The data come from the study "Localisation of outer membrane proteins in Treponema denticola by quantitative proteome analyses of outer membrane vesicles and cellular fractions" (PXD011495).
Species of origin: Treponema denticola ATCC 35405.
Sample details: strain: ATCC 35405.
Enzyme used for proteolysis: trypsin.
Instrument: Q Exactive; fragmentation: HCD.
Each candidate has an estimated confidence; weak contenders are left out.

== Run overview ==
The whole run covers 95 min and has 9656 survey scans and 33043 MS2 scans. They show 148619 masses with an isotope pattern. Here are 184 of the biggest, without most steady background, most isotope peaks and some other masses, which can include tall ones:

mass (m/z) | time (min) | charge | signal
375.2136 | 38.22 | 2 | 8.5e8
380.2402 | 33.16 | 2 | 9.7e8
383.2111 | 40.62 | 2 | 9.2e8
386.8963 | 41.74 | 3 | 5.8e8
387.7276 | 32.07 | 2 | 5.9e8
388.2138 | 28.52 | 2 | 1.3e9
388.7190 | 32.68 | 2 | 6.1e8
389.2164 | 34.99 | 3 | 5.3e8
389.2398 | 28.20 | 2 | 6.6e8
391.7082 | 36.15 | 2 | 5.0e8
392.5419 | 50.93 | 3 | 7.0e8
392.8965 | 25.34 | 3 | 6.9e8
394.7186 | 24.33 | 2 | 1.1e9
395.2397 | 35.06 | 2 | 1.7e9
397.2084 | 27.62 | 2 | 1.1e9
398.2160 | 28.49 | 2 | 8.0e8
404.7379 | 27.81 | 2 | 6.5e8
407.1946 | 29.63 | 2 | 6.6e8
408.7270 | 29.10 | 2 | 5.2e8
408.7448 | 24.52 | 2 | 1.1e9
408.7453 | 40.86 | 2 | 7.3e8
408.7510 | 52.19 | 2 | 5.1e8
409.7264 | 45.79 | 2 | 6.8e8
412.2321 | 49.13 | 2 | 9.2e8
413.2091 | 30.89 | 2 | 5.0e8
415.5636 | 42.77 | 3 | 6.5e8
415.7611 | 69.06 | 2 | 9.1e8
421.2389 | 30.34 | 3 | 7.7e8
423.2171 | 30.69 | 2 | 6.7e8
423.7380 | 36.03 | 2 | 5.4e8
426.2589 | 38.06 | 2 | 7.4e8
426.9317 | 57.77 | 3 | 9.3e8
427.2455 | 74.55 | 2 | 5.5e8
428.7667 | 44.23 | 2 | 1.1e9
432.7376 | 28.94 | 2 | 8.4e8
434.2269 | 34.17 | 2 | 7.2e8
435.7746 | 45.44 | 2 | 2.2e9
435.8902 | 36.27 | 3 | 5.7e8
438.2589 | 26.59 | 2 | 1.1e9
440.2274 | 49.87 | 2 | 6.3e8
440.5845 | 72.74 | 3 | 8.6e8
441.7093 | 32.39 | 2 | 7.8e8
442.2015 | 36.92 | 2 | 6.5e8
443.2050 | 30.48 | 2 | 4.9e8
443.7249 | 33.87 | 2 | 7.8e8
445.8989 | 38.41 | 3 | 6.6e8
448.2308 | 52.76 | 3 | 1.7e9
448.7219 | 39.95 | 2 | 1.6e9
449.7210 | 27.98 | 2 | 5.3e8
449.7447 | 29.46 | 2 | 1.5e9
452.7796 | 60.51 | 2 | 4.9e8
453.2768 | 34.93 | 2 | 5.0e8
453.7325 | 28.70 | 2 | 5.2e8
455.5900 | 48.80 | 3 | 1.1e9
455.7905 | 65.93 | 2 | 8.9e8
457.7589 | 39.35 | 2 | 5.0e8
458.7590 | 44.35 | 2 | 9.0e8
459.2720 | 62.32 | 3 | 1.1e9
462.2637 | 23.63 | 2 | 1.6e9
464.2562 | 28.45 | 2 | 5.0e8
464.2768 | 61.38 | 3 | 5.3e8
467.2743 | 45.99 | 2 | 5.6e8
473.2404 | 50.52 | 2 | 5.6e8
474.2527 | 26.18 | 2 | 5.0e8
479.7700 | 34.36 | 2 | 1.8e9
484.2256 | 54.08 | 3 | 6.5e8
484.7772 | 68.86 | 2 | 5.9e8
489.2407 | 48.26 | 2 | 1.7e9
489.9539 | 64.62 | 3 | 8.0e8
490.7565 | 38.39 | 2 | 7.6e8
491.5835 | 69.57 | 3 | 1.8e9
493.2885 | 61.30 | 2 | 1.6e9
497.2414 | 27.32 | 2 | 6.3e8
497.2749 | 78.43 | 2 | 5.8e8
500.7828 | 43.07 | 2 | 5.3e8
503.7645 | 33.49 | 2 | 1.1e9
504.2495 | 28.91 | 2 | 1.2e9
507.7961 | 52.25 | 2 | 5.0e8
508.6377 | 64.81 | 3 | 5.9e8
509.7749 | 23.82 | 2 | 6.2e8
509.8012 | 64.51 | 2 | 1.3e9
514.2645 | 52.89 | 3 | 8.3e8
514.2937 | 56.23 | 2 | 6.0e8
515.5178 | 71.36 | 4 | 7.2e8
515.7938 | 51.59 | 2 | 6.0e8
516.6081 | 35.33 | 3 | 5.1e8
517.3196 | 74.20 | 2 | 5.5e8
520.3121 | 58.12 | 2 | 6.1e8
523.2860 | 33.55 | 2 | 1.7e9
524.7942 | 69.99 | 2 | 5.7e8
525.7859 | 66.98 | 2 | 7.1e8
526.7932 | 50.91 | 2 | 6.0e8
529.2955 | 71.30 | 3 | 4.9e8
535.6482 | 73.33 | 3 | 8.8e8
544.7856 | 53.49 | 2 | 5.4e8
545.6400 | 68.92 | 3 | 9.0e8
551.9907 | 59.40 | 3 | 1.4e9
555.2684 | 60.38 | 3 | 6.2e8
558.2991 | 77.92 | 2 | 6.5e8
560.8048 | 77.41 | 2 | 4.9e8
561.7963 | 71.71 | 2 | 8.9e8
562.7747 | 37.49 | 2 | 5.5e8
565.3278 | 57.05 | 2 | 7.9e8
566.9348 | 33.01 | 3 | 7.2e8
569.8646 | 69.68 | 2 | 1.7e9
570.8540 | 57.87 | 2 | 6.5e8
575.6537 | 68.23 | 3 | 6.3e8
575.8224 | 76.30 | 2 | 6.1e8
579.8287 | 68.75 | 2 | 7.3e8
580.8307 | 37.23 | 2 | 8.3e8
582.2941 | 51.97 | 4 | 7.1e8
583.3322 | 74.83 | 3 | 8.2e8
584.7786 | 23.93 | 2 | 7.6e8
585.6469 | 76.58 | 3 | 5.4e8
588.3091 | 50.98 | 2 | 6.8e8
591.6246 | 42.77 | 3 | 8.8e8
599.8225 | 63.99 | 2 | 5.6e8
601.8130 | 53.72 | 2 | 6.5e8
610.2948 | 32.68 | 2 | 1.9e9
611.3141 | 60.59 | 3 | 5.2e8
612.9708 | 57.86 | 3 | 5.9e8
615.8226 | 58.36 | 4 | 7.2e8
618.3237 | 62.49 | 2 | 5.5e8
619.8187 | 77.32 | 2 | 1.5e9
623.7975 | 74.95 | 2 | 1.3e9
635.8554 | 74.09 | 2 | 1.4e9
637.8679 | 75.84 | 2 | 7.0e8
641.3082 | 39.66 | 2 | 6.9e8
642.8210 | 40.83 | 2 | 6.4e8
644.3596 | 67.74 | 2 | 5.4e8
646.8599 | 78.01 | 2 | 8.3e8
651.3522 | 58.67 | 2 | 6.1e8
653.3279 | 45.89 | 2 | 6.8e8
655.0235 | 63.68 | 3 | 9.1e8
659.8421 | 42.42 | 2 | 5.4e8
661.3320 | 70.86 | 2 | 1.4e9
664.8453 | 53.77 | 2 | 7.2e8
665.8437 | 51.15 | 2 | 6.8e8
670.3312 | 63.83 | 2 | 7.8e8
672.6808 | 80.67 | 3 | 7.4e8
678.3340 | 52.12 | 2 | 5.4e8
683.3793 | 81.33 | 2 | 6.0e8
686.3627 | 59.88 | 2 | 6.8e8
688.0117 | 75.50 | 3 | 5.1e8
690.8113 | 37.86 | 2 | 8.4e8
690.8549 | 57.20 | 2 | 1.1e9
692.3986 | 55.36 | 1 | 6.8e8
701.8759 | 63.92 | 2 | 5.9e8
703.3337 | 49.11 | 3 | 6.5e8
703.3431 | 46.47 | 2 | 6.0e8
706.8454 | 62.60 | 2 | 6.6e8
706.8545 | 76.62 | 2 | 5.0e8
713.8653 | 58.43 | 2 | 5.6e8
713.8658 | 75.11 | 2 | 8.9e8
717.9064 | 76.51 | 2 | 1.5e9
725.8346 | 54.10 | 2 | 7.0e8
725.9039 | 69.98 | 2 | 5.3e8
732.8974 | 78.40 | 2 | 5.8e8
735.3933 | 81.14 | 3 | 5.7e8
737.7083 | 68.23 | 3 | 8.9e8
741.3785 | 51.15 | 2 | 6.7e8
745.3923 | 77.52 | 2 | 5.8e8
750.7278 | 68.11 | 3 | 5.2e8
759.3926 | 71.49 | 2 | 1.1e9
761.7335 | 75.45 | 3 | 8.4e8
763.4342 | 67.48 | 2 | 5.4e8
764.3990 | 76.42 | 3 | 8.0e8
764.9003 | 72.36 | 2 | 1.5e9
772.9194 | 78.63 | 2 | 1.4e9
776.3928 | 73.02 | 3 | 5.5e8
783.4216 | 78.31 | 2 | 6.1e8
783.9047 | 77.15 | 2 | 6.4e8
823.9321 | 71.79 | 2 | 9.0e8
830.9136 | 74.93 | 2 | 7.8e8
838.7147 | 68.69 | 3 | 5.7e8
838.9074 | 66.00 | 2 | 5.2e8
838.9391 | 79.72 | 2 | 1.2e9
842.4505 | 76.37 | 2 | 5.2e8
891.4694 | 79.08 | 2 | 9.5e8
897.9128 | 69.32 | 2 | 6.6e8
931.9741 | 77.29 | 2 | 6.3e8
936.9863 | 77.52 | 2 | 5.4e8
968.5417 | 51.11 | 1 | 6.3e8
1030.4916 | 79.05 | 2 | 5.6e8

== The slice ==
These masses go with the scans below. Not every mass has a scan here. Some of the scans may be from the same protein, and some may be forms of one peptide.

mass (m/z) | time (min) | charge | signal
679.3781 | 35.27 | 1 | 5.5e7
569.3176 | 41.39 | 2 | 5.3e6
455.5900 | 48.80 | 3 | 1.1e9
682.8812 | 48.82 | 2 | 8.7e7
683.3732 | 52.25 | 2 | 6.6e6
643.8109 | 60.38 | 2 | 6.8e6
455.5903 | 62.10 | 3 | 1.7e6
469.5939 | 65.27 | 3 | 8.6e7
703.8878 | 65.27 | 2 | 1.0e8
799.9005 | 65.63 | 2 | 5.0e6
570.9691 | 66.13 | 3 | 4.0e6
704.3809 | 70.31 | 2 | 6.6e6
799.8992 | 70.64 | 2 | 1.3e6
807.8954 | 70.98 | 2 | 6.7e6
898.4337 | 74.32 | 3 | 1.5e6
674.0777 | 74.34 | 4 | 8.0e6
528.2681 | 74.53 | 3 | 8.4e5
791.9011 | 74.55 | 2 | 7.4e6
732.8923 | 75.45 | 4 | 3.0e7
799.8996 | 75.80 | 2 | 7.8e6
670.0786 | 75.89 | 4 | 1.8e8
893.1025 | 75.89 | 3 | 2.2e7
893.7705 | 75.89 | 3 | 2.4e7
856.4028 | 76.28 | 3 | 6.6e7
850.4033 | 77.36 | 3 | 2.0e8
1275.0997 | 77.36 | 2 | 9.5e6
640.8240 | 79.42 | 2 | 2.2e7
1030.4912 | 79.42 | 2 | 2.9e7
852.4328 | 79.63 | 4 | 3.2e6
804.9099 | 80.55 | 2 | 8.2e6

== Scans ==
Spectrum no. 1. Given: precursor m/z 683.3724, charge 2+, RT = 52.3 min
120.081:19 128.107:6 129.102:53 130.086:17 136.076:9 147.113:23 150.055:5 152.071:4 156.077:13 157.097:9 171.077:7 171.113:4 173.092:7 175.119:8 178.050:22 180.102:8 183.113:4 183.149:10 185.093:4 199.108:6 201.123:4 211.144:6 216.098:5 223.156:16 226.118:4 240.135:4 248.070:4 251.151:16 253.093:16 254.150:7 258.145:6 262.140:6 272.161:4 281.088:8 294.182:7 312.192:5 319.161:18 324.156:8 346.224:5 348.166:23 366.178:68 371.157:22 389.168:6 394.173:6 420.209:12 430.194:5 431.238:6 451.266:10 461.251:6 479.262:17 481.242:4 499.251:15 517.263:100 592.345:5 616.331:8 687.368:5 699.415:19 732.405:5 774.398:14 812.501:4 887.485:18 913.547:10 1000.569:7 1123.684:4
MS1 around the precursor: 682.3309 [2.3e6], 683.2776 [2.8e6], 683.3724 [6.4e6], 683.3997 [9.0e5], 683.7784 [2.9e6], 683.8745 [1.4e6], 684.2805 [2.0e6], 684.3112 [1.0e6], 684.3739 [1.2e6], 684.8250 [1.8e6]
Peptide: LN(deam)HLLSAVPTGDK (98%)
From: Major outer sheath protein (TDE_0405, F7IWF6)
Assignments: 129.102 = y1-18; 130.086 = y1-17; 147.113 = y1; 171.113 = int AV; 199.108 = int PT; 201.123 = a2; 223.156 = int HL-28; 240.135 = int SAV-18; 251.151 = int HL; 253.093 = int N(deam)H; 254.150 = int LSA-18; 258.145 = int SAV; 262.140 = y2; 272.161 = int LSA; 319.161 = y3; 348.166 = b3-18; 366.178 = b3; 371.157 = int PTGD; 420.209 = y4; 451.266 = a4; 461.251 = b4-18; 479.262 = b4; 499.251 = y5-18; 517.263 = y5; 592.345 = b5; 616.331 = y6; 687.368 = y7; 732.405 = b7-18; 774.398 = y8; 887.485 = y9; 1000.569 = y10

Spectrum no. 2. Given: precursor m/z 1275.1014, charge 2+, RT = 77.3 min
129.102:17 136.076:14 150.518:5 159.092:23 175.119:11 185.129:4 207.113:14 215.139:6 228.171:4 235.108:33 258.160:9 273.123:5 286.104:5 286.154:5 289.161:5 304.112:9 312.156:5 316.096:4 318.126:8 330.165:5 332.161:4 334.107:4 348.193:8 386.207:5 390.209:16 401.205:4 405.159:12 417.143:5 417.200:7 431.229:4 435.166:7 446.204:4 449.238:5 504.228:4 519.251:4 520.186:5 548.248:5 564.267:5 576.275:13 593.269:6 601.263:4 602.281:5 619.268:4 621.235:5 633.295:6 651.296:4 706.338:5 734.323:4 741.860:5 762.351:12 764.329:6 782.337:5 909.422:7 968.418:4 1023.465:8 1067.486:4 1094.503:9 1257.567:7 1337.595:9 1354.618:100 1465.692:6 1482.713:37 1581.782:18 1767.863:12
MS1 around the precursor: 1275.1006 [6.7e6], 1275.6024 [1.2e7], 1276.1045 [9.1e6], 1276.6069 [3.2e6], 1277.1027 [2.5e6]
Peptide: YALTDSMWVKPYANFWGETNR (99%)
From: Major outer sheath protein (TDE_0405, F7IWF6)
Assignments: 136.076 = imm Y; 159.092 = imm W; 175.119 = y1; 185.129 = int AL; 207.113 = a2; 215.139 = int LT; 228.171 = int VK; 235.108 = b2; 258.160 = int WV-28; 286.104 = int TDS-18; 286.154 = int WV; 289.161 = y2; 304.112 = int TDS; 312.156 = int LTD-18; 316.096 = int DSM-18; 318.126 = int MW; 330.165 = int LTD; 332.161 = int PYA; 334.107 = int DSM; 348.193 = b3; 390.209 = y3; 401.205 = int ALTD; 405.159 = int SMW; 417.200 = int LTDS; 431.229 = b4-18; 446.204 = int PYAN; 449.238 = b4; 504.228 = int SMWV; 519.251 = y4; 520.186 = int DSMW; 564.267 = b5; 576.275 = y5; 593.269 = int PYANF; 651.296 = b6; 741.860 = y12(2+); 762.351 = y6; 764.329 = b7-18; 782.337 = b7; 909.422 = y7; 968.418 = b8; 1023.465 = y8; 1067.486 = b9; 1094.503 = y9; 1257.567 = y10; 1337.595 = y11-17; 1354.618 = y11; 1465.692 = y12-17; 1482.713 = y12; 1581.782 = y13; 1767.863 = y14

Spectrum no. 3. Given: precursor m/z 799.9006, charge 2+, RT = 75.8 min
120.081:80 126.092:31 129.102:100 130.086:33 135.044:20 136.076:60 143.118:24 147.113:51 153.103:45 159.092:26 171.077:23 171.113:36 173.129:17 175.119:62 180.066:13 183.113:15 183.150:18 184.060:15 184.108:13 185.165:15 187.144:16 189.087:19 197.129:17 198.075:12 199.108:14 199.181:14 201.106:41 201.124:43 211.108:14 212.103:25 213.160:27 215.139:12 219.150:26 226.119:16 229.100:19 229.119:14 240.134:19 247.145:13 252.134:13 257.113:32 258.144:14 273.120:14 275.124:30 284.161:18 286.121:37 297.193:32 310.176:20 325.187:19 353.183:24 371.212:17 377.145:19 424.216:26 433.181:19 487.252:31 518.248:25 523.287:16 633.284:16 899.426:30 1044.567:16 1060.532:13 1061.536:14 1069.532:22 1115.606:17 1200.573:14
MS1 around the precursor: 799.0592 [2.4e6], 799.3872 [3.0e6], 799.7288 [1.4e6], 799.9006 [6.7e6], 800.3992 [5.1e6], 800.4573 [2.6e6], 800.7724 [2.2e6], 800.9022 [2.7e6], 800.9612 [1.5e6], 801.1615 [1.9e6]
Peptide: STLPMGISAW(diox)VNYK (85%)
From: Major outer sheath protein (TDE_0405, F7IWF6)
Assignments: 129.102 = y1-18; 130.086 = y1-17; 136.076 = imm Y; 147.113 = y1; 159.092 = imm W; 171.077 = b2-18; 189.087 = b2; 240.134 = int GIS-18; 258.144 = int GIS; 284.161 = b3-18; 286.121 = int PMG; 310.176 = y2; 377.145 = int SAW(diox); 424.216 = y3; 523.287 = y4; 899.426 = y7; 1069.532 = y9; 1200.573 = y10

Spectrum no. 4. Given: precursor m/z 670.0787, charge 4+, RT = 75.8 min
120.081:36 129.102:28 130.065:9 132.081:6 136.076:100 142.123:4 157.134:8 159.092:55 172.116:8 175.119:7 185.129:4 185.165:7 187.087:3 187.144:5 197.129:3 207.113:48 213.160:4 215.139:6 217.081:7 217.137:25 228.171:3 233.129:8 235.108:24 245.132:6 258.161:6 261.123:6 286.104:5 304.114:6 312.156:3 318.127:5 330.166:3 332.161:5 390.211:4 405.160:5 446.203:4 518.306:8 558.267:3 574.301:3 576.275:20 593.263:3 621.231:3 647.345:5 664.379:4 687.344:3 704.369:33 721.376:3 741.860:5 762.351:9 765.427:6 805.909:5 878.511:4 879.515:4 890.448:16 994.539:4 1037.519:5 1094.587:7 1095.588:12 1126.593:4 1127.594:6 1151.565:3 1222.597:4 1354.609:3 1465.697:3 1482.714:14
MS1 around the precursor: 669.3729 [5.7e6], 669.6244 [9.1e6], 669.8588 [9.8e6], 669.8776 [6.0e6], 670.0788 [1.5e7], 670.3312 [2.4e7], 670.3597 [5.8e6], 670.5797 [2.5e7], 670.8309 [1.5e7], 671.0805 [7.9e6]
Against scan 2, this peptide measures about 128.10 Da heavier. The peaks in common include scan 2's b2. Shifted by that mass: scan 2's y3 to 518.306 (y4 here), y4 to 647.345 (y5 here), y5 to 704.369 (y6 here), y6 to 890.448 (y7 here), y7 to 1037.519 (y8 here).
Peptide: YALTDSMWVKPYANFWGETNRK (90%)
From: Major outer sheath protein (TDE_0405, F7IWF6)
Assignments: 120.081 = imm F; 129.102 = y1-18; 136.076 = imm Y; 157.134 = int AL-28; 159.092 = imm W; 185.129 = int AL; 187.144 = int LT-28; 197.129 = int LT-18; 207.113 = a2; 215.139 = int LT; 217.081 = int TD; 228.171 = int VK; 233.129 = int PY-28; 235.108 = b2; 261.123 = int PY; 286.104 = int TDS-18; 304.114 = int TDS; 312.156 = int LTD-18; 318.127 = int MW; 330.166 = int LTD; 332.161 = int PYA; 405.160 = int SMW; 446.203 = int PYAN; 518.306 = y4; 647.345 = y5; 687.344 = y6-17; 704.369 = y6; 741.860 = y12(2+); 805.909 = y13(2+); 890.448 = y7; 1037.519 = y8; 1151.565 = y9; 1222.597 = y10; 1465.697 = y12-17; 1482.714 = y12

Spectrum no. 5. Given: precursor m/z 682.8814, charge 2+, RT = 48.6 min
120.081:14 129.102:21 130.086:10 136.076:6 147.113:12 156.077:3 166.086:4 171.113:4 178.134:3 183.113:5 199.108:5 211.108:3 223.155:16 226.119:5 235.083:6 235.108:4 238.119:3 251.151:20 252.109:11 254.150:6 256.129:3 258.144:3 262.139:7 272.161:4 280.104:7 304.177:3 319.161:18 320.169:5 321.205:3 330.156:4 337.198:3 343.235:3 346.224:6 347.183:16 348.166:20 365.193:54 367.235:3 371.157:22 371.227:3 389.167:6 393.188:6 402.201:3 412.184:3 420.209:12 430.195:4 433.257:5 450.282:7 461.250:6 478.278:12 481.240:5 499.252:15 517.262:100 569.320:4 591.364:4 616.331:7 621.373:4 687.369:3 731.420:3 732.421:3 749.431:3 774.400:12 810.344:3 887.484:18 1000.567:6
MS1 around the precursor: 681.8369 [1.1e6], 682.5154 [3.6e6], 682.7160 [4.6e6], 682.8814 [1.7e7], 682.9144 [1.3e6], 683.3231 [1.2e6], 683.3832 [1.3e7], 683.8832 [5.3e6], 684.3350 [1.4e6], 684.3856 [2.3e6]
Compared with scan 1, this peptide measures about 0.98 Da lighter. Shared peaks include scan 1's y3, y4, y5, y6, y7, y8, y9 and y10. Shifted by that mass: that scan's b3 to 365.193, b4 to 478.278, b5 to 591.364.
Peptide: LNHLLSAVPTGDK (99%)
From: Major outer sheath protein (TDE_0405, F7IWF6)
Assignments: 129.102 = y1-18; 130.086 = y1-17; 147.113 = y1; 171.113 = int AV; 199.108 = int PT; 211.108 = b2-17; 223.155 = int HL-28; 238.119 = int PTG-18; 251.151 = int HL; 252.109 = int NH; 254.150 = int LSA-18; 256.129 = int PTG; 258.144 = int SAV; 262.139 = y2; 272.161 = int LSA; 319.161 = y3; 337.198 = a3; 347.183 = b3-18; 348.166 = b3-17; 365.193 = b3; 371.157 = int PTGD; 371.227 = int LSAV; 402.201 = y4-18; 420.209 = y4; 450.282 = a4; 461.250 = b4-17; 478.278 = b4; 499.252 = y5-18; 517.262 = y5; 569.320 = y11(2+); 591.364 = b5; 616.331 = y6; 687.369 = y7; 731.420 = b7-18; 749.431 = b7; 774.400 = y8; 887.484 = y9; 1000.567 = y10

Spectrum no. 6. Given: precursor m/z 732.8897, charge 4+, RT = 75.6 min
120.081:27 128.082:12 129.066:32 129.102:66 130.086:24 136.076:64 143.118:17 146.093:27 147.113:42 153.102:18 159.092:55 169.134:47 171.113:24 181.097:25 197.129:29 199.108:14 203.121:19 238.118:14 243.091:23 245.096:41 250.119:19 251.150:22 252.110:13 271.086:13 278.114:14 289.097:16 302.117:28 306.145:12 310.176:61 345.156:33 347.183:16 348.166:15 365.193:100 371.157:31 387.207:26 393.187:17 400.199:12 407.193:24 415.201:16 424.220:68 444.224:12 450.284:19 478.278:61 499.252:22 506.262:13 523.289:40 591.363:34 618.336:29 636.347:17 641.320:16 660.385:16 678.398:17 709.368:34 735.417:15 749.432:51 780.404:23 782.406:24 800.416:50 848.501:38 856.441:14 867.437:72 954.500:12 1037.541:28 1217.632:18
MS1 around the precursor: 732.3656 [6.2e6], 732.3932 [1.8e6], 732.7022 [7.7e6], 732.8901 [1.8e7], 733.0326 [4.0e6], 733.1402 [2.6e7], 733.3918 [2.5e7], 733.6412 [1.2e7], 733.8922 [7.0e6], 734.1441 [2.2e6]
Compared with scan 5, this peptide measures about 1563.78 Da heavier. Recurring here: scan 5's b3, b4, b5, b7 and y1.
Peptide: LNHLLSAVPTGDKSTLPM(ox)GISAWVNYK (99%)
From: Major outer sheath protein (TDE_0405, F7IWF6)
Assignments: 129.102 = y1-18; 130.086 = y1-17; 136.076 = imm Y; 143.118 = int AV-28; 147.113 = y1; 159.092 = imm W; 169.134 = int VP-28; 171.113 = int AV; 181.097 = int PT-18; 197.129 = int VP; 199.108 = int PT; 245.096 = int PM(ox); 250.119 = int NY-28; 251.150 = int HL; 252.110 = int NH; 278.114 = int NY; 302.117 = int PM(ox)G; 310.176 = y2; 345.156 = int SAW; 347.183 = b3-18; 348.166 = b3-17; 365.193 = b3; 371.157 = int PTGD; 400.199 = int WVN; 407.193 = y3-17; 415.201 = int LPM(ox)G; 424.220 = y3; 444.224 = int SAWV; 450.284 = a4; 478.278 = b4; 499.252 = int PTGDK; 506.262 = y4-17; 523.289 = y4; 591.363 = b5; 641.320 = y11(2+); 660.385 = b6-18; 678.398 = b6; 709.368 = y5; 749.432 = b7; 780.404 = y6; 848.501 = b8; 867.437 = y7; 1037.541 = y9; 1217.632 = y23-17(2+)

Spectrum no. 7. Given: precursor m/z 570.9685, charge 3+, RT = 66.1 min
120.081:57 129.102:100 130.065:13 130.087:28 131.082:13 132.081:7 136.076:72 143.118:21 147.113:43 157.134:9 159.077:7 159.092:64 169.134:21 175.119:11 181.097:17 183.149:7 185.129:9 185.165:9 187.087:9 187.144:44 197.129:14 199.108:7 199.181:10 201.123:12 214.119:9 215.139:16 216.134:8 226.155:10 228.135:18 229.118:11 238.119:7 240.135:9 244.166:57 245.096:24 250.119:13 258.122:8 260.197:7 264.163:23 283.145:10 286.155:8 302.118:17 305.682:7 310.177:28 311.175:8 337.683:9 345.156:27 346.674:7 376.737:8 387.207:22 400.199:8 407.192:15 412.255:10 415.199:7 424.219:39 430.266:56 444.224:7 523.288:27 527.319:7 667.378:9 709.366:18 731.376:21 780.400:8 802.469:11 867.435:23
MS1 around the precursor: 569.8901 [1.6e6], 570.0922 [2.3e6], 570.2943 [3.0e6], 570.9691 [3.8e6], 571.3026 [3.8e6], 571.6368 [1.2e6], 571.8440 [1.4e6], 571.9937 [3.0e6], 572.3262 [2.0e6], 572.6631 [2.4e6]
Against scan 6, this peptide measures about 1217.65 Da lighter. Recurring here: that scan's y1, y2, y3, y4, y5, y6 and y7.
Peptide: KSTLPM(ox)GISAWVNYK (99%)
From: Major outer sheath protein (TDE_0405, F7IWF6)
Assignments: 129.102 = y1-18; 130.087 = y1-17; 131.082 = int SA-28; 136.076 = imm Y; 147.113 = y1; 159.077 = int SA; 187.144 = int TL-28; 197.129 = int TL-18; 199.108 = b2-17; 201.123 = int IS; 214.119 = int VN; 215.139 = int TL; 216.134 = b2; 245.096 = int PM(ox); 258.122 = int AW; 264.163 = b5(2+); 286.155 = int WV; 302.118 = int PM(ox)G; 310.177 = y2; 337.683 = b6(2+); 345.156 = int SAW; 346.674 = y5-17(2+); 400.199 = int WVN; 407.192 = y3-17; 412.255 = b4-18; 415.199 = int LPM(ox)G; 424.219 = y3; 430.266 = b4; 444.224 = int SAWV; 523.288 = y4; 527.319 = b5; 667.378 = b7-64; 709.366 = y5; 731.376 = b7; 780.400 = y6; 867.435 = y7

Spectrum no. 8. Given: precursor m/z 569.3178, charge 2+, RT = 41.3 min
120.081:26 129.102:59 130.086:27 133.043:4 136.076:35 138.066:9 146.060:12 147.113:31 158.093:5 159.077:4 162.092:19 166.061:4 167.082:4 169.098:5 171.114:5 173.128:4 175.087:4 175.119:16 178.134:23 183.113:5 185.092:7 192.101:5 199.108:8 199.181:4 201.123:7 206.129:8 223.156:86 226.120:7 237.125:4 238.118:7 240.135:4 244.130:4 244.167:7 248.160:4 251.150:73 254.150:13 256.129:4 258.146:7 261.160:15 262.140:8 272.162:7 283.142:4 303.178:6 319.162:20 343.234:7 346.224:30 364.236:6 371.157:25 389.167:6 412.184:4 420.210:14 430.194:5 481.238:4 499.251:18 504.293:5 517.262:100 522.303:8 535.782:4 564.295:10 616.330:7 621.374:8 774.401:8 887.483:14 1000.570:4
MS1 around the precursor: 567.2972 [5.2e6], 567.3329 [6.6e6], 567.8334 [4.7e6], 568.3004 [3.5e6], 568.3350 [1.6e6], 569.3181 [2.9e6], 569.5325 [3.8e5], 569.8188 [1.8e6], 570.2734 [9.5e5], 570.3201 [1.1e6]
Compared with scan 5, this peptide measures about 227.13 Da lighter. The peaks in common include that scan's y2, y3, y4, y5, y6, y8, y9 and y10. Shifted by that mass: scan 5's b4 to 251.150 (b2 here), b5 to 364.236 (b3 here), b7 to 522.303 (b5 here).
Peptide: HLLSAVPTGDK (99%)
From: Major outer sheath protein (TDE_0405, F7IWF6)
Assignments: 129.102 = y1-18; 130.086 = y1-17; 147.113 = y1; 159.077 = int SA; 171.114 = int AV; 173.128 = int LS-28; 183.113 = int LS-18; 199.108 = int PT; 201.123 = int LS; 223.156 = a2; 238.118 = int PTG-18; 240.135 = int SAV-18; 244.130 = y2-18; 251.150 = b2; 254.150 = int LSA-18; 256.129 = int PTG; 258.146 = int SAV; 262.140 = y2; 272.162 = int LSA; 319.162 = y3; 346.224 = b3-18; 364.236 = b3; 371.157 = int PTGD; 420.210 = y4; 499.251 = y5-18; 504.293 = b5-18; 517.262 = y5; 522.303 = b5; 616.330 = y6; 621.374 = b6; 774.401 = y8; 887.483 = y9; 1000.570 = y10

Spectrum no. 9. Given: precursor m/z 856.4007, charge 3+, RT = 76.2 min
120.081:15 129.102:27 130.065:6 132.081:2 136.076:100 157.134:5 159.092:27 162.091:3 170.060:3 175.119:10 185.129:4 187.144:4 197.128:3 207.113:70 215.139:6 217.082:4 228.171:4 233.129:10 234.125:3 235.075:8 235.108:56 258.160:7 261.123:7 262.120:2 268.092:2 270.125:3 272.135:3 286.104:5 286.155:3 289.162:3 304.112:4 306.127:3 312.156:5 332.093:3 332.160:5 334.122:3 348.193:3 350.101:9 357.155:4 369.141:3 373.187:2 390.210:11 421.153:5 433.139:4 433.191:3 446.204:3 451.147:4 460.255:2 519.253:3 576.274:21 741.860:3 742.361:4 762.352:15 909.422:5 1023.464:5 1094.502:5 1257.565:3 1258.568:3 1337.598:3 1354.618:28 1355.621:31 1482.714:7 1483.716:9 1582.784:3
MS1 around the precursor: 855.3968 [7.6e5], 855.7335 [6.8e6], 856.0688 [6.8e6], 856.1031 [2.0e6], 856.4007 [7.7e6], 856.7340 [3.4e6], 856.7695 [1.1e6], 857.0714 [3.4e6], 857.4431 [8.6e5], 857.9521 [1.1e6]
Peptide: YALTDSM(ox)WVKPYANFWGETNR selected as M+2 (85%); alternatively YALTDSMW(ox)VKPYANFWGETNR selected as M+2 (10%)
From: Major outer sheath protein (TDE_0405, F7IWF6)
Assignments under the best match: 120.081 = imm F; 136.076 = imm Y; 157.134 = int AL-28; 159.092 = imm W; 175.119 = y1; 185.129 = int AL; 187.144 = int LT-28; 197.128 = int LT-18; 207.113 = a2; 215.139 = int LT; 217.082 = int TD; 228.171 = int VK; 233.129 = int PY-28; 234.125 = int NF-28; 235.075 = int SM(ox); 235.108 = b2; 258.160 = int WV-28; 261.123 = int PY; 262.120 = int NF; 272.135 = y2-17; 286.104 = int TDS-18; 286.155 = int WV; 289.162 = y2; 304.112 = int TDS; 306.127 = int M(ox)W-28; 332.093 = int DSM(ox)-18; 332.160 = int PYA; 334.122 = int M(ox)W; 348.193 = b3; 350.101 = int DSM(ox); 373.187 = y3-17; 390.210 = y3; 421.153 = int SM(ox)W; 433.191 = int M(ox)WV; 446.204 = int PYAN; 451.147 = int TDSM(ox); 460.255 = int KPYA; 519.253 = y4; 576.274 = y5; 741.860 = y12(2+); 742.361 = y12(2+) 13C; 762.352 = y6; 909.422 = y7; 1023.464 = y8; 1094.502 = y9; 1257.565 = y10; 1258.568 = y10 13C; 1337.598 = y11-17; 1354.618 = y11; 1355.621 = y11 13C; 1482.714 = y12; 1483.716 = y12 13C

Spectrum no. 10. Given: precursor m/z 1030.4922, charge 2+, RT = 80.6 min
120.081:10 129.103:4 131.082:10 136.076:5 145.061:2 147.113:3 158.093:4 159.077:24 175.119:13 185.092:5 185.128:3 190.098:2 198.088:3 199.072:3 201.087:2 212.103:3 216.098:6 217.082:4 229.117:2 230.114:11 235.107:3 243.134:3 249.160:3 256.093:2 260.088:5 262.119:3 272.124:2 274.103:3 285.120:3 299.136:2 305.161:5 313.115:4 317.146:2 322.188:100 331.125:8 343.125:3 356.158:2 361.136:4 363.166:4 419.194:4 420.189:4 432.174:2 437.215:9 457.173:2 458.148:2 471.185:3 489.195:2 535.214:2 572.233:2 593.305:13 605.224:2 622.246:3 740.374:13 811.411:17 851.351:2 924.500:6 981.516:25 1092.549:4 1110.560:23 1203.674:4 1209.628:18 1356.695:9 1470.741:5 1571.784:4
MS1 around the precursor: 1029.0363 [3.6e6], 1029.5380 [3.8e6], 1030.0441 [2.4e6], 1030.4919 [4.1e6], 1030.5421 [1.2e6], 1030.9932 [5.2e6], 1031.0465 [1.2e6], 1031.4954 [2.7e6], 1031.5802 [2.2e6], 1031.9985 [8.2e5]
Peptide: SAASGDTNFVEGLAFGVDFR (99%)
From: Major outer sheath protein (TDE_0405, F7IWF6)
Assignments: 120.081 = imm F; 131.082 = a2; 145.061 = int SG; 158.093 = y1-17; 159.077 = b2; 175.119 = y1; 185.128 = int LA; 198.088 = int TN-18; 199.072 = int DT-18; 212.103 = b3-18; 216.098 = int TN; 217.082 = int DT; 229.117 = int VE; 230.114 = b3; 256.093 = int GDT-18; 260.088 = int SGD; 262.119 = int NF; 272.124 = int GVD; 274.103 = int GDT; 299.136 = b4-18; 305.161 = y2-17; 313.115 = int DTN-18; 317.146 = b4; 322.188 = y2; 331.125 = int DTN; 356.158 = b5-18; 361.136 = int SGDT; 363.166 = int TNF; 419.194 = int FGVD; 420.189 = y3-17; 437.215 = y3; 471.185 = b6-18; 489.195 = b6; 572.233 = b7-18; 593.305 = y5; 740.374 = y6; 811.411 = y7; 851.351 = b9; 924.500 = y8; 981.516 = y9; 1092.549 = y10-18; 1110.560 = y10; 1209.628 = y11; 1356.695 = y12; 1470.741 = y13; 1571.784 = y14

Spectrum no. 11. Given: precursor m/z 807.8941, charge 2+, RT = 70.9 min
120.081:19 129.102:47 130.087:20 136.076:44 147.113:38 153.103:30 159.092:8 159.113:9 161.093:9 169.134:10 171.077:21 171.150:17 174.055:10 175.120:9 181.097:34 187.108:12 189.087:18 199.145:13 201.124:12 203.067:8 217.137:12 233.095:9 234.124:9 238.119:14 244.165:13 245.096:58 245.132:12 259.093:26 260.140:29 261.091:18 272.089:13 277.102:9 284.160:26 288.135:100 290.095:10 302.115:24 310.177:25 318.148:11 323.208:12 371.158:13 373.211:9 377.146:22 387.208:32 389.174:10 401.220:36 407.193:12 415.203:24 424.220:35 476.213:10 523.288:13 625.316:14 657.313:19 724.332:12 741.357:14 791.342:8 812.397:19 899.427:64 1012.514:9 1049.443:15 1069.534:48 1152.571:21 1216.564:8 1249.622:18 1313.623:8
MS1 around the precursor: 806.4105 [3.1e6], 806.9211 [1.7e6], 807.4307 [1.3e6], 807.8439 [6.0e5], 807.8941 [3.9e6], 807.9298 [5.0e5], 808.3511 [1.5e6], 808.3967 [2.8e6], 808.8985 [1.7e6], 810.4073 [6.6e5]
Against scan 3, the neutral mass is about 15.99 Da heavier. The peaks in common include that scan's b2, y1, y2, y3, y4, y7 and y9. Moved by the same mass: that scan's y10 to 1216.564.
Peptide: STLPM(ox)GISAW(diox)VNYK (90%)
From: Major outer sheath protein (TDE_0405, F7IWF6)
Assignments: 129.102 = y1-18; 130.087 = y1-17; 136.076 = imm Y; 147.113 = y1; 159.092 = imm W; 161.093 = a2; 171.077 = b2-18; 189.087 = b2; 284.160 = b3-18; 302.115 = int PM(ox)G; 310.177 = y2; 318.148 = int M(ox)GI; 377.146 = int SAW(diox); 407.193 = y3-17; 415.203 = int LPM(ox)G; 424.220 = y3; 476.213 = int SAW(diox)V; 523.288 = y4; 625.316 = y11-64(2+); 657.313 = y11(2+); 724.332 = y5-17; 741.357 = y5; 812.397 = y6; 899.427 = y7; 1012.514 = y8; 1069.534 = y9; 1152.571 = y10-64; 1216.564 = y10; 1249.622 = y11-64; 1313.623 = y11

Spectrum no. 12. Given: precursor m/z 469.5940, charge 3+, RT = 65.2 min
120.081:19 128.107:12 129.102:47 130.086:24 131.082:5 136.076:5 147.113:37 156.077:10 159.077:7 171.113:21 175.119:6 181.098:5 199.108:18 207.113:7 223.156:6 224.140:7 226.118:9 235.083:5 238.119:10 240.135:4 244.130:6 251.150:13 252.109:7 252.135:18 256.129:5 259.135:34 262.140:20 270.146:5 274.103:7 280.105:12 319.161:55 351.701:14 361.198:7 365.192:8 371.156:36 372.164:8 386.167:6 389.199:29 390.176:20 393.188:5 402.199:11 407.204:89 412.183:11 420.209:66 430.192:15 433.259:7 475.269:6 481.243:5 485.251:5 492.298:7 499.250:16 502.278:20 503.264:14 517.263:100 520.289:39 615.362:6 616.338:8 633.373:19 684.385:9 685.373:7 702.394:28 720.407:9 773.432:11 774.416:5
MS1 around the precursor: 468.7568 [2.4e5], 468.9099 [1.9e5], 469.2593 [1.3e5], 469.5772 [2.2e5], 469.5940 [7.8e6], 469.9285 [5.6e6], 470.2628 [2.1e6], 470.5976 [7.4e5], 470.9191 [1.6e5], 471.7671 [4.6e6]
Compared with scan 5, this peptide measures about 42.01 Da heavier. Shared peaks include scan 5's y1, y2, y3, y4 and y5. Shifted by that mass: scan 5's b3 to 407.204, b4 to 520.289, b5 to 633.373.
Peptide: (ac)-LNHLLSAVPTGDK (85%)
From: Major outer sheath protein (TDE_0405, F7IWF6)
Assignments: 128.107 = a1; 129.102 = y1-18; 130.086 = y1-17; 131.082 = int SA-28; 147.113 = y1; 159.077 = int SA; 171.113 = int AV; 181.098 = int PT-18; 199.108 = int PT; 223.156 = int HL-28; 238.119 = int PTG-18; 244.130 = y2-18; 251.150 = int HL; 252.109 = int NH; 252.135 = b2-18; 256.129 = int PTG; 259.135 = y5(2+); 262.140 = y2; 270.146 = b2; 274.103 = int TGD; 319.161 = y3; 351.701 = b6-18(2+); 365.192 = int NHL; 371.156 = int PTGD; 390.176 = b3-17; 402.199 = y4-18; 407.204 = b3; 420.209 = y4; 499.250 = y5-18; 502.278 = b4-18; 503.264 = b4-17; 517.263 = y5; 520.289 = b4; 615.362 = b5-18; 633.373 = b5; 702.394 = b6-18; 720.407 = b6; 773.432 = b7-18; 774.416 = b7-17

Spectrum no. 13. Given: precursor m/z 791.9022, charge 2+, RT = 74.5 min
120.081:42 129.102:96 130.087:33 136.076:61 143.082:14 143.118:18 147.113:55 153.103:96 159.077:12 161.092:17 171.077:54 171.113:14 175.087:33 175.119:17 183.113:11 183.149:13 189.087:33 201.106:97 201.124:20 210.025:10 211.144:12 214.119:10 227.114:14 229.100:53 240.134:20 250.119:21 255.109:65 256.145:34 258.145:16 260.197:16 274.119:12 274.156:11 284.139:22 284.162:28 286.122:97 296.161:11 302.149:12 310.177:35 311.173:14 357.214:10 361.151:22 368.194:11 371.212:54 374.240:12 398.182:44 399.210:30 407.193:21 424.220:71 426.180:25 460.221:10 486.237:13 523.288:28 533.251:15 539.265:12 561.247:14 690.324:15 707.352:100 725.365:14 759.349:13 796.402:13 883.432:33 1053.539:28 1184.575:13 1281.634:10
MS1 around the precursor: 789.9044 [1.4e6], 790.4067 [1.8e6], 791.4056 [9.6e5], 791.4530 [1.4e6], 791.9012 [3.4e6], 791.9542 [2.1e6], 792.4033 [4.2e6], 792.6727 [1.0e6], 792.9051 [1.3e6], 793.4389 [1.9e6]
Compared with scan 11, this peptide measures about 31.98 Da lighter. Shared peaks include that scan's b2, y1, y2, y3 and y4. Moved by the same mass: scan 11's y10 to 1184.575, y11 to 1281.634.
Peptide: STLPMGISAW(ox)VNYK (90%)
From: Major outer sheath protein (TDE_0405, F7IWF6)
Assignments: 129.102 = y1-18; 130.087 = y1-17; 136.076 = imm Y; 147.113 = y1; 161.092 = a2; 171.077 = b2-18; 189.087 = b2; 240.134 = int GIS-18; 258.145 = int GIS; 284.162 = b3-18; 286.122 = int PMG; 310.177 = y2; 361.151 = int SAW(ox); 407.193 = y3-17; 424.220 = y3; 460.221 = int SAW(ox)V; 486.237 = int PMGIS; 523.288 = y4; 725.365 = y5; 796.402 = y6; 883.432 = y7; 1053.539 = y9; 1184.575 = y10; 1281.634 = y11

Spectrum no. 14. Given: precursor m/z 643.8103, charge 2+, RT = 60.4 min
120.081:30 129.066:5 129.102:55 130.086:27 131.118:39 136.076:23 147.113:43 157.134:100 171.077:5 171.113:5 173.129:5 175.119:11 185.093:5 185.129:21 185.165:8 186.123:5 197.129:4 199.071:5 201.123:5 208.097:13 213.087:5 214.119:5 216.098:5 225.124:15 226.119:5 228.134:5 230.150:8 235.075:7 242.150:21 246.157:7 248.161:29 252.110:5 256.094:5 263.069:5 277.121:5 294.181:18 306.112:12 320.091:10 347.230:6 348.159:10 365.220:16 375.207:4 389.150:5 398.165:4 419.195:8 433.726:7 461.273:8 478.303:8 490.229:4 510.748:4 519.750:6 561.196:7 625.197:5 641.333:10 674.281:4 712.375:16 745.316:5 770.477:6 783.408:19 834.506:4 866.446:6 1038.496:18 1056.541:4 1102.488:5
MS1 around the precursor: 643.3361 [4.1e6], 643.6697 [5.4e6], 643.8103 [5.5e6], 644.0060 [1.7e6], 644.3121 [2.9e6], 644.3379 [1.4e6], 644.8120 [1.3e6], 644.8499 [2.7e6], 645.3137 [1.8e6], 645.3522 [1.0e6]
Peptide: AIGDM(ox)AAM(diox)IAFK (90%)
From: Major outer sheath protein (TDE_0405, F7IWF6)
Assignments: 120.081 = imm F; 129.102 = y1-18; 130.086 = y1-17; 147.113 = y1; 157.134 = a2; 171.113 = int IG; 185.129 = b2; 235.075 = int AM(diox); 242.150 = b3; 263.069 = int DM(ox); 277.121 = int M(diox)I; 294.181 = y2; 306.112 = int AAM(diox); 320.091 = int GDM(ox); 348.159 = int AM(diox)I; 365.220 = y3; 419.195 = int AAM(diox)I; 461.273 = y4-17; 478.303 = y4; 641.333 = y5; 712.375 = y6; 745.316 = b8-64; 783.408 = y7; 866.446 = y8-64; 1038.496 = y10-64; 1102.488 = y10

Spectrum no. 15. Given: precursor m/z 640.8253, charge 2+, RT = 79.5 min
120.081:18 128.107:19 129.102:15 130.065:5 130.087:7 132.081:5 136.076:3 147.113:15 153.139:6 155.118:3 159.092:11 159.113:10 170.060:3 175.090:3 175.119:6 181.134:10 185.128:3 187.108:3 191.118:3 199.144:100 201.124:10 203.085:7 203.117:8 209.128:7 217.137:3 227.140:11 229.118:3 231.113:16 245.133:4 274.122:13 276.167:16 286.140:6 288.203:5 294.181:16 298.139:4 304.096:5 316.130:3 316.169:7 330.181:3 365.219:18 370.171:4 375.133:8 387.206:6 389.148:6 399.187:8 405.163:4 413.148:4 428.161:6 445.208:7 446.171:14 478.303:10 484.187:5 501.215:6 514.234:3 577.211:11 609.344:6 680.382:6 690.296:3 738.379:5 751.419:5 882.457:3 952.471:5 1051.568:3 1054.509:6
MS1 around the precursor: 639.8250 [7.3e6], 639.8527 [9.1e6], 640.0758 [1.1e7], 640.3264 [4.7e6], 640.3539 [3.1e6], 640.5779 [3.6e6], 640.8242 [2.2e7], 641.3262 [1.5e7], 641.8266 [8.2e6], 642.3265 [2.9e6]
Against scan 14, this peptide measures about 5.97 Da lighter. The peaks in common include that scan's y1, y2, y3 and y4.
Peptide: (ac)-AIGDMAAMIAFK (85%)
From: Major outer sheath protein (TDE_0405, F7IWF6)
Assignments: 120.081 = imm F; 129.102 = y1-18; 130.087 = y1-17; 147.113 = y1; 175.090 = int MA-28; 185.128 = int IA; 199.144 = a2; 203.085 = int MA; 209.128 = b2-18; 217.137 = int MI-28; 227.140 = b2; 245.133 = int MI; 274.122 = int MAA; 286.140 = int IGD; 294.181 = y2; 304.096 = int GDM; 316.169 = int AMI; 365.219 = y3; 375.133 = int GDMA; 387.206 = int AAMI; 389.148 = int DMAA; 399.187 = b4; 405.163 = int MAAM; 478.303 = y4; 609.344 = y5; 680.382 = y6; 751.419 = y7; 882.457 = y8; 1054.509 = y10

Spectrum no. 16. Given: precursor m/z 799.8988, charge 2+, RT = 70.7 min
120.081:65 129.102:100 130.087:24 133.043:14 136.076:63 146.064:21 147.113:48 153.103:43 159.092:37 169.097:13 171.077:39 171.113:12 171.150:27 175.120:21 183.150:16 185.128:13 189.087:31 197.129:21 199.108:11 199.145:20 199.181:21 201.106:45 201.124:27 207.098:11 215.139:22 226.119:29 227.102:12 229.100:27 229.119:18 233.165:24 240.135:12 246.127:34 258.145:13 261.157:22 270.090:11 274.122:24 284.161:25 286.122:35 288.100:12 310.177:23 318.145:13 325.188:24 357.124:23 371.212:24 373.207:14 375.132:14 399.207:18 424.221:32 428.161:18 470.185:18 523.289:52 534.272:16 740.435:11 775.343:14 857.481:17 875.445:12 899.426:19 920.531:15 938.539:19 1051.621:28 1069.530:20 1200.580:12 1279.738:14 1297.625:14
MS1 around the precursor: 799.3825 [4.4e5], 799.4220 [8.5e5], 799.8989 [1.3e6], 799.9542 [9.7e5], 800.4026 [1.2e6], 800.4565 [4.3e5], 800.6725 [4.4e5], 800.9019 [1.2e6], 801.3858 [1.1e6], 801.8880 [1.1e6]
Same precursor as scan 3, but 5 min earlier. Recurring here: that scan's b2, y1, y2, y3, y4, y7, y9 and y10.
Peptide: STLPMGISAW(diox)VNYK (85%)
From: Major outer sheath protein (TDE_0405, F7IWF6)
Assignments: 129.102 = y1-18; 130.087 = y1-17; 136.076 = imm Y; 147.113 = y1; 159.092 = imm W; 171.077 = b2-18; 189.087 = b2; 240.135 = int GIS-18; 258.145 = int GIS; 284.161 = b3-18; 286.122 = int PMG; 310.177 = y2; 399.207 = int LPMG; 424.221 = y3; 523.289 = y4; 899.426 = y7; 1069.530 = y9; 1200.580 = y10; 1297.625 = y11

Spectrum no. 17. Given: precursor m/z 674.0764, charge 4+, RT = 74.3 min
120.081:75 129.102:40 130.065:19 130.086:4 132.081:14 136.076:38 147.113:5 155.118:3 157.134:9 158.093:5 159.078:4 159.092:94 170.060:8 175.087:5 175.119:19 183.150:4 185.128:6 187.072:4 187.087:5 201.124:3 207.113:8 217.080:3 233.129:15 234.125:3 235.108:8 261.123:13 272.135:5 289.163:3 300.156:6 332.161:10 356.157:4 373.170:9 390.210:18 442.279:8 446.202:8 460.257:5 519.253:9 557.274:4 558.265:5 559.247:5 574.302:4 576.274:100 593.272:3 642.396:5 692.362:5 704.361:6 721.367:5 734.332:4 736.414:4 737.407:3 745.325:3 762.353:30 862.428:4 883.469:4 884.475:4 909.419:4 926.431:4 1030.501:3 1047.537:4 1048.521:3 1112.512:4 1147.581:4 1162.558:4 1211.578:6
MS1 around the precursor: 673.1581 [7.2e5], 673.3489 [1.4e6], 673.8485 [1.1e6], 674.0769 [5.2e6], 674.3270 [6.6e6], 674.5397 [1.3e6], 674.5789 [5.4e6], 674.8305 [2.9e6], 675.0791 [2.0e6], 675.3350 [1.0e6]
Against scan 2, this peptide measures about 144.09 Da heavier. The peaks in common include that scan's y1, y2, y3, y4, y5, y6 and y7. Moved by the same mass: that scan's b7 to 926.431 (b8 here), b8 to 1112.512 (b9 here), b9 to 1211.578 (b10 here).
Peptide: KYALTDSM(ox)WVKPYANFWGETNR (98%)
From: Major outer sheath protein (TDE_0405, F7IWF6)
Assignments: 120.081 = imm F; 136.076 = imm Y; 157.134 = int AL-28; 158.093 = y1-17; 159.078 = int GE-28; 159.092 = imm W; 175.119 = y1; 185.128 = int AL; 187.072 = int GE; 207.113 = int YA-28; 217.080 = int TD; 233.129 = int PY-28; 235.108 = int YA; 261.123 = int PY; 272.135 = y2-17; 289.163 = y2; 332.161 = int PYA; 373.170 = y6-17(2+); 390.210 = y3; 446.202 = int PYAN; 460.257 = int KPYA; 519.253 = y4; 558.265 = y5-18; 559.247 = y5-17; 576.274 = y5; 593.272 = int PYANF; 692.362 = b6; 745.325 = y6-17; 762.353 = y6; 862.428 = b8-64; 909.419 = y7; 926.431 = b8; 1112.512 = b9; 1147.581 = b10-64; 1211.578 = b10

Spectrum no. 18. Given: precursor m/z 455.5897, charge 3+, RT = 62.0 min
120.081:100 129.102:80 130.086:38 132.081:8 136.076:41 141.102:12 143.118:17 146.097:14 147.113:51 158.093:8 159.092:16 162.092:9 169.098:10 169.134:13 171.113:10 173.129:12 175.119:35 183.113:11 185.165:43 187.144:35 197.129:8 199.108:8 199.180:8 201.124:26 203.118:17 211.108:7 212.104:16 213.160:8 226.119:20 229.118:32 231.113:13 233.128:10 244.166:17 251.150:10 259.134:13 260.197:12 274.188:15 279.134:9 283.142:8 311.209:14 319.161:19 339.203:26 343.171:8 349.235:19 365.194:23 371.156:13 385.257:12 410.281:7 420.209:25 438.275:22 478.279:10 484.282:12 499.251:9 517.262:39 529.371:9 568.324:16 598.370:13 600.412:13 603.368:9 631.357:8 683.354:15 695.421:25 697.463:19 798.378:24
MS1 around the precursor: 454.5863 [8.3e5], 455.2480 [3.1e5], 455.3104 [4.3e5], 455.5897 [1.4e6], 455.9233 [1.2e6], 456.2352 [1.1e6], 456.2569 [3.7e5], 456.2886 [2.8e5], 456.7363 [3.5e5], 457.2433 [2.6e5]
Same neutral mass as scan 5, at another charge, but 13 min later. The peaks in common include that scan's b3, b4, y1, y3, y4 and y5.
Peptide: LNHLLSAVPTGDK (99%)
From: Major outer sheath protein (TDE_0405, F7IWF6)
Assignments: 129.102 = y1-18; 130.086 = y1-17; 147.113 = y1; 211.108 = b2-17; 259.134 = y5(2+); 319.161 = y3; 365.194 = b3; 420.209 = y4; 478.279 = b4; 499.251 = y5-18; 517.262 = y5
Likely also present: VIPAGLVIK (2+), giving 213.160 = b2; 260.197 = y2; 438.275 = b5; 529.371 = y5; 600.412 = y6; 697.463 = y7

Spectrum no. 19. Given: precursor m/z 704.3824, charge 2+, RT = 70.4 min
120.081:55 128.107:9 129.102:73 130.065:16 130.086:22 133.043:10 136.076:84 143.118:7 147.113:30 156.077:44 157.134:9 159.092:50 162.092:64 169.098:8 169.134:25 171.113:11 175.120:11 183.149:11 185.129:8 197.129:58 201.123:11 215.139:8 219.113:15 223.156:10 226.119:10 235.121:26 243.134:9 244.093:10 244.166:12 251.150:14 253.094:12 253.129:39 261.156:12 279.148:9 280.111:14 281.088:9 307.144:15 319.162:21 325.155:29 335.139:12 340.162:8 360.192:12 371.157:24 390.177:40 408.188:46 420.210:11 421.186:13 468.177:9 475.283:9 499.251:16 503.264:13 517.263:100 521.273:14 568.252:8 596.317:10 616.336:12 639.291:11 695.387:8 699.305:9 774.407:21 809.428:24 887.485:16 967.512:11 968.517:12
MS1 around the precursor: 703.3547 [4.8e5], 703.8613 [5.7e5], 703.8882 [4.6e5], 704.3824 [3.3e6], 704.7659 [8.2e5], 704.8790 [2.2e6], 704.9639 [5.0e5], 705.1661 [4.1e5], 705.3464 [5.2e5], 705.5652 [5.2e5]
Relative to scan 5, this peptide measures about 43.00 Da heavier. The peaks in common include that scan's y1, y3, y4, y5, y6, y8 and y9.
Peptide: (carb)-LNHLLSAVPTGDK (80%)
From: Major outer sheath protein (TDE_0405, F7IWF6), if the peptide is right
Assignments: 129.102 = a1; 130.086 = y1-17; 147.113 = y1; 253.129 = b2-18; 319.162 = y3; 371.157 = int PTGD; 420.210 = y4; 499.251 = y5-18; 517.263 = y5; 616.336 = y6; 774.407 = y8; 887.485 = y9

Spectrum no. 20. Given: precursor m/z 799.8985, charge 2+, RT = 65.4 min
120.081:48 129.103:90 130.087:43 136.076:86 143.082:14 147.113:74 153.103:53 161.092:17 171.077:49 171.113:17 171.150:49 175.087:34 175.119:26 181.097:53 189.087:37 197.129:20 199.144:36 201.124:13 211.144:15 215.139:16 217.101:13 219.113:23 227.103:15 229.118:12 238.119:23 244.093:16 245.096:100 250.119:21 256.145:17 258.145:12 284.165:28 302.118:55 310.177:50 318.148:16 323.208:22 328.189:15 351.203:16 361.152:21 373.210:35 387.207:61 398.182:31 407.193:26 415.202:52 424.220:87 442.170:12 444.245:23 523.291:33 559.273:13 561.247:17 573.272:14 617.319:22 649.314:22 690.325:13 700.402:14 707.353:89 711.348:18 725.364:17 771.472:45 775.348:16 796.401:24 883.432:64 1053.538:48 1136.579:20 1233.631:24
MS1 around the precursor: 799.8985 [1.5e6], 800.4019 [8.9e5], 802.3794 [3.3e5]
Against scan 13, this peptide measures about 15.99 Da heavier. Recurring here: that scan's y1, y2, y3, y4, y5, y6, y7 and y9.
Peptide: STLPM(ox)GISAW(ox)VNYK (90%)
From: Major outer sheath protein (TDE_0405, F7IWF6)
Assignments: 129.103 = y1-18; 130.087 = y1-17; 136.076 = imm Y; 147.113 = y1; 161.092 = a2; 171.077 = b2-18; 189.087 = b2; 258.145 = int GIS; 302.118 = int PM(ox)G; 310.177 = y2; 318.148 = int M(ox)GI; 361.152 = int SAW(ox); 407.193 = y3-17; 415.202 = int LPM(ox)G; 424.220 = y3; 523.291 = y4; 573.272 = int PM(ox)GISA; 617.319 = y11-64(2+); 649.314 = y11(2+); 725.364 = y5; 796.401 = y6; 883.432 = y7; 1053.538 = y9; 1136.579 = y10-64; 1233.631 = y11-64

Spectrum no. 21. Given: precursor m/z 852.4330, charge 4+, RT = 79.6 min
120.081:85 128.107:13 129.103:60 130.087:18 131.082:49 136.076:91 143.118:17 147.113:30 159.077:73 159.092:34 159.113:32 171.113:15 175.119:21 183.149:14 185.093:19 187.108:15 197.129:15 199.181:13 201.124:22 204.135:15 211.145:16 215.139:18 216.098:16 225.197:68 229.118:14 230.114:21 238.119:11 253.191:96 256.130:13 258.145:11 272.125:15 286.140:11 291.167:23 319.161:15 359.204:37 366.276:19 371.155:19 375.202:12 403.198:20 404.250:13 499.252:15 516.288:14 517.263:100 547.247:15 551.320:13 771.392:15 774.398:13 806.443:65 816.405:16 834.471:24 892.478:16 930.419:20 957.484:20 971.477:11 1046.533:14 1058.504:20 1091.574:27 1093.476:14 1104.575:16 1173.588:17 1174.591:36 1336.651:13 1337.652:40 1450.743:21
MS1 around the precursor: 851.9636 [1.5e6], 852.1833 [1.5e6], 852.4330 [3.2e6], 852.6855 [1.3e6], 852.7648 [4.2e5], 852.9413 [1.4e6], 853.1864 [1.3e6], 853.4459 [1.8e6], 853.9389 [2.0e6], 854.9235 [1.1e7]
Peptide: SAASGDTNFVEGLAFGVDFRLNHLLSAVPTGDK selected as M+1 (50%); alternatively SAASGDTNFVEGLAFGVDFRLN(deam)HLLSAVPTGDK (5%)
From: Major outer sheath protein (TDE_0405, F7IWF6), if the peptide is right
Assignments under the best match: 120.081 = imm F; 129.103 = y1-18; 130.087 = y1-17; 131.082 = a2; 147.113 = y1; 159.077 = b2; 216.098 = int ASG; 230.114 = b3; 238.119 = int PTG-18; 256.130 = int PTG; 258.145 = int SAV; 272.125 = int GVD; 286.140 = int VEG; 319.161 = y3; 371.155 = int PTGD; 375.202 = int AFGV; 499.252 = y5-18; 517.263 = y5; 774.398 = y8; 834.471 = y15(2+); 1450.743 = y27-17(2+)

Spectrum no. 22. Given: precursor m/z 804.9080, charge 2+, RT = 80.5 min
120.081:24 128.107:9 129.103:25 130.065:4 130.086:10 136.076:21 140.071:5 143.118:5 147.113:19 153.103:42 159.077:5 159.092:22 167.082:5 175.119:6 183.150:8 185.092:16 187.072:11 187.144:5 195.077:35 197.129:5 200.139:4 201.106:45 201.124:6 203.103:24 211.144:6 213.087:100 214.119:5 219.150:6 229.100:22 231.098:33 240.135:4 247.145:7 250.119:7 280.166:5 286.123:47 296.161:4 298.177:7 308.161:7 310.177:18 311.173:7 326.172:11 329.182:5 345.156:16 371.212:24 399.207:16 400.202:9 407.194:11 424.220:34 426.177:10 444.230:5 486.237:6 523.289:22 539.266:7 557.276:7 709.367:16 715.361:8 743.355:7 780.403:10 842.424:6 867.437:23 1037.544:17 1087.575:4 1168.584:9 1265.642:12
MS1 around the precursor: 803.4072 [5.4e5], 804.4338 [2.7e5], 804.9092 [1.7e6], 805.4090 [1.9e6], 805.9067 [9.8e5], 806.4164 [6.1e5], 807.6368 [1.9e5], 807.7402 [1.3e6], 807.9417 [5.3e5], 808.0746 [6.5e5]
Against scan 3, the neutral mass is about 10.01 Da heavier. Shared peaks include scan 3's y1, y2, y3 and y4.
Peptide: (ac)-STLPMGISAWVNYK (85%)
From: Major outer sheath protein (TDE_0405, F7IWF6)
Assignments: 129.103 = y1-18; 130.086 = y1-17; 136.076 = imm Y; 147.113 = y1; 159.077 = int SA; 159.092 = imm W; 183.150 = int LP-28; 201.106 = int PM-28; 201.124 = int IS; 203.103 = a2; 211.144 = int LP; 213.087 = b2-18; 214.119 = int VN; 229.100 = int PM; 231.098 = b2; 286.123 = int PMG; 310.177 = y2; 326.172 = b3-18; 329.182 = int GISA; 345.156 = int SAW; 399.207 = int LPMG; 407.194 = y3-17; 424.220 = y3; 486.237 = int PMGIS; 523.289 = y4; 557.276 = int PMGISA; 709.367 = y5; 780.403 = y6; 867.437 = y7; 1037.544 = y9; 1168.584 = y10; 1265.642 = y11

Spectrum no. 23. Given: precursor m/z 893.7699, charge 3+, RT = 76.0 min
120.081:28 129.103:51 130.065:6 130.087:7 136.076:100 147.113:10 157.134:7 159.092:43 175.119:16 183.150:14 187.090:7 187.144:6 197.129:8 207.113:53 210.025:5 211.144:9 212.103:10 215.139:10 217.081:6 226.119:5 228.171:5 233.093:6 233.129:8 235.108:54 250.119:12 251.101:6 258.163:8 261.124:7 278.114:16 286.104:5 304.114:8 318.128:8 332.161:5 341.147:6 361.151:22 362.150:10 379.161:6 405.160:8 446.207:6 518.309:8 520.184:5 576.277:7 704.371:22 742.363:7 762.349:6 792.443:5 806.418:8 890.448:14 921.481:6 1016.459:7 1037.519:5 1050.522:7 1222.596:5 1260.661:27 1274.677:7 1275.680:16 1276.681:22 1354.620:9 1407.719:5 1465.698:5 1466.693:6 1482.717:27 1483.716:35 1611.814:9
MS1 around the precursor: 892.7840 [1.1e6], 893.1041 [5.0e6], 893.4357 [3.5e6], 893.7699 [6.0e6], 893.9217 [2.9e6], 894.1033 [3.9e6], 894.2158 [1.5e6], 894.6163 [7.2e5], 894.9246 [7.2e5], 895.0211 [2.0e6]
Peptide: YALTDSMWVKPYANFWGETNRK selected as M+2 (90%)
From: Major outer sheath protein (TDE_0405, F7IWF6)
Assignments: 120.081 = imm F; 129.103 = y1-18; 130.087 = y1-17; 136.076 = imm Y; 147.113 = y1; 159.092 = imm W; 187.144 = int LT-28; 197.129 = int LT-18; 207.113 = a2; 215.139 = int LT; 217.081 = int TD; 228.171 = int VK; 233.129 = int PY-28; 235.108 = b2; 261.124 = int PY; 286.104 = int TDS-18; 304.114 = int TDS; 318.128 = int MW; 332.161 = int PYA; 405.160 = int SMW; 446.207 = int PYAN; 518.309 = y4; 520.184 = int DSMW; 704.371 = y6; 890.448 = y7; 1037.519 = y8; 1222.596 = y10; 1465.698 = y12-17; 1466.693 = y12-17 13C; 1482.717 = y12; 1483.716 = y12 13C

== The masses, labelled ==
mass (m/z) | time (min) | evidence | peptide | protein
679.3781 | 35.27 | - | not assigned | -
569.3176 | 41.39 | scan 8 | HLLSAVPTGDK | Major outer sheath protein (F7IWF6)
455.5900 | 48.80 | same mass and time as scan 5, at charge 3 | LNHLLSAVPTGDK | Major outer sheath protein (F7IWF6)
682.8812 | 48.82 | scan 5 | LNHLLSAVPTGDK | Major outer sheath protein (F7IWF6)
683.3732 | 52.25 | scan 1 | LN(deam)HLLSAVPTGDK | Major outer sheath protein (F7IWF6)
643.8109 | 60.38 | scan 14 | AIGDM(ox)AAM(diox)IAFK | Major outer sheath protein (F7IWF6)
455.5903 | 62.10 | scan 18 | LNHLLSAVPTGDK | Major outer sheath protein (F7IWF6)
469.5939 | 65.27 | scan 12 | (ac)-LNHLLSAVPTGDK | Major outer sheath protein (F7IWF6)
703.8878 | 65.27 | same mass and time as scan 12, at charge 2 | (ac)-LNHLLSAVPTGDK | Major outer sheath protein (F7IWF6)
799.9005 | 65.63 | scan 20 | STLPM(ox)GISAW(ox)VNYK | Major outer sheath protein (F7IWF6)
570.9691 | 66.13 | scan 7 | KSTLPM(ox)GISAWVNYK | Major outer sheath protein (F7IWF6)
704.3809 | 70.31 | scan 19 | (carb)-LNHLLSAVPTGDK (uncertain) | Major outer sheath protein (F7IWF6), if the peptide is right
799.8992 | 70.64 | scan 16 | STLPMGISAW(diox)VNYK | Major outer sheath protein (F7IWF6)
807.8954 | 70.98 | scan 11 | STLPM(ox)GISAW(diox)VNYK | Major outer sheath protein (F7IWF6)
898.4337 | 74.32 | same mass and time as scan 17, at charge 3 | KYALTDSM(ox)WVKPYANFWGETNR | Major outer sheath protein (F7IWF6)
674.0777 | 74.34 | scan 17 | KYALTDSM(ox)WVKPYANFWGETNR | Major outer sheath protein (F7IWF6)
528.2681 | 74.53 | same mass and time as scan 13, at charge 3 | STLPMGISAW(ox)VNYK | Major outer sheath protein (F7IWF6)
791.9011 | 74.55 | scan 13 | STLPMGISAW(ox)VNYK | Major outer sheath protein (F7IWF6)
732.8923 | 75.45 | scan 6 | LNHLLSAVPTGDKSTLPM(ox)GISAWVNYK | Major outer sheath protein (F7IWF6)
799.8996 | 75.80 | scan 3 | STLPMGISAW(diox)VNYK | Major outer sheath protein (F7IWF6)
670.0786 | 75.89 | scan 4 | YALTDSMWVKPYANFWGETNRK | Major outer sheath protein (F7IWF6)
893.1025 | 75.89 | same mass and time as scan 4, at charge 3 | YALTDSMWVKPYANFWGETNRK | Major outer sheath protein (F7IWF6)
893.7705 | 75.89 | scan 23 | YALTDSMWVKPYANFWGETNRK selected as M+2 | Major outer sheath protein (F7IWF6)
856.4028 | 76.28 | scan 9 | YALTDSM(ox)WVKPYANFWGETNR selected as M+2 (site uncertain) | Major outer sheath protein (F7IWF6)
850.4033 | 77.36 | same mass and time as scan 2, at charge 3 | YALTDSMWVKPYANFWGETNR | Major outer sheath protein (F7IWF6)
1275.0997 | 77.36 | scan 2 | YALTDSMWVKPYANFWGETNR | Major outer sheath protein (F7IWF6)
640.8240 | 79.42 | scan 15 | (ac)-AIGDMAAMIAFK | Major outer sheath protein (F7IWF6)
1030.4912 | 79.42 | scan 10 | SAASGDTNFVEGLAFGVDFR | Major outer sheath protein (F7IWF6)
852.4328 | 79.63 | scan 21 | SAASGDTNFVEGLAFGVDFRLNHLLSAVPTGDK selected as M+1 (only a guess) | Major outer sheath protein (F7IWF6), if the peptide is right
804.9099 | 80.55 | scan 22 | (ac)-STLPMGISAWVNYK | Major outer sheath protein (F7IWF6)

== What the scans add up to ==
- Scans 1, 2, 3, 4, 5, 6, 7, 8, 9, 10, 11, 12, 13, 14, 15, 16, 17, 18, 20, 22 and 23: 10 peptides of Major outer sheath protein (TDE_0405, F7IWF6). These scans cover residues 393-473 of its 543 residues. Scans 19 and 21 may belong here too.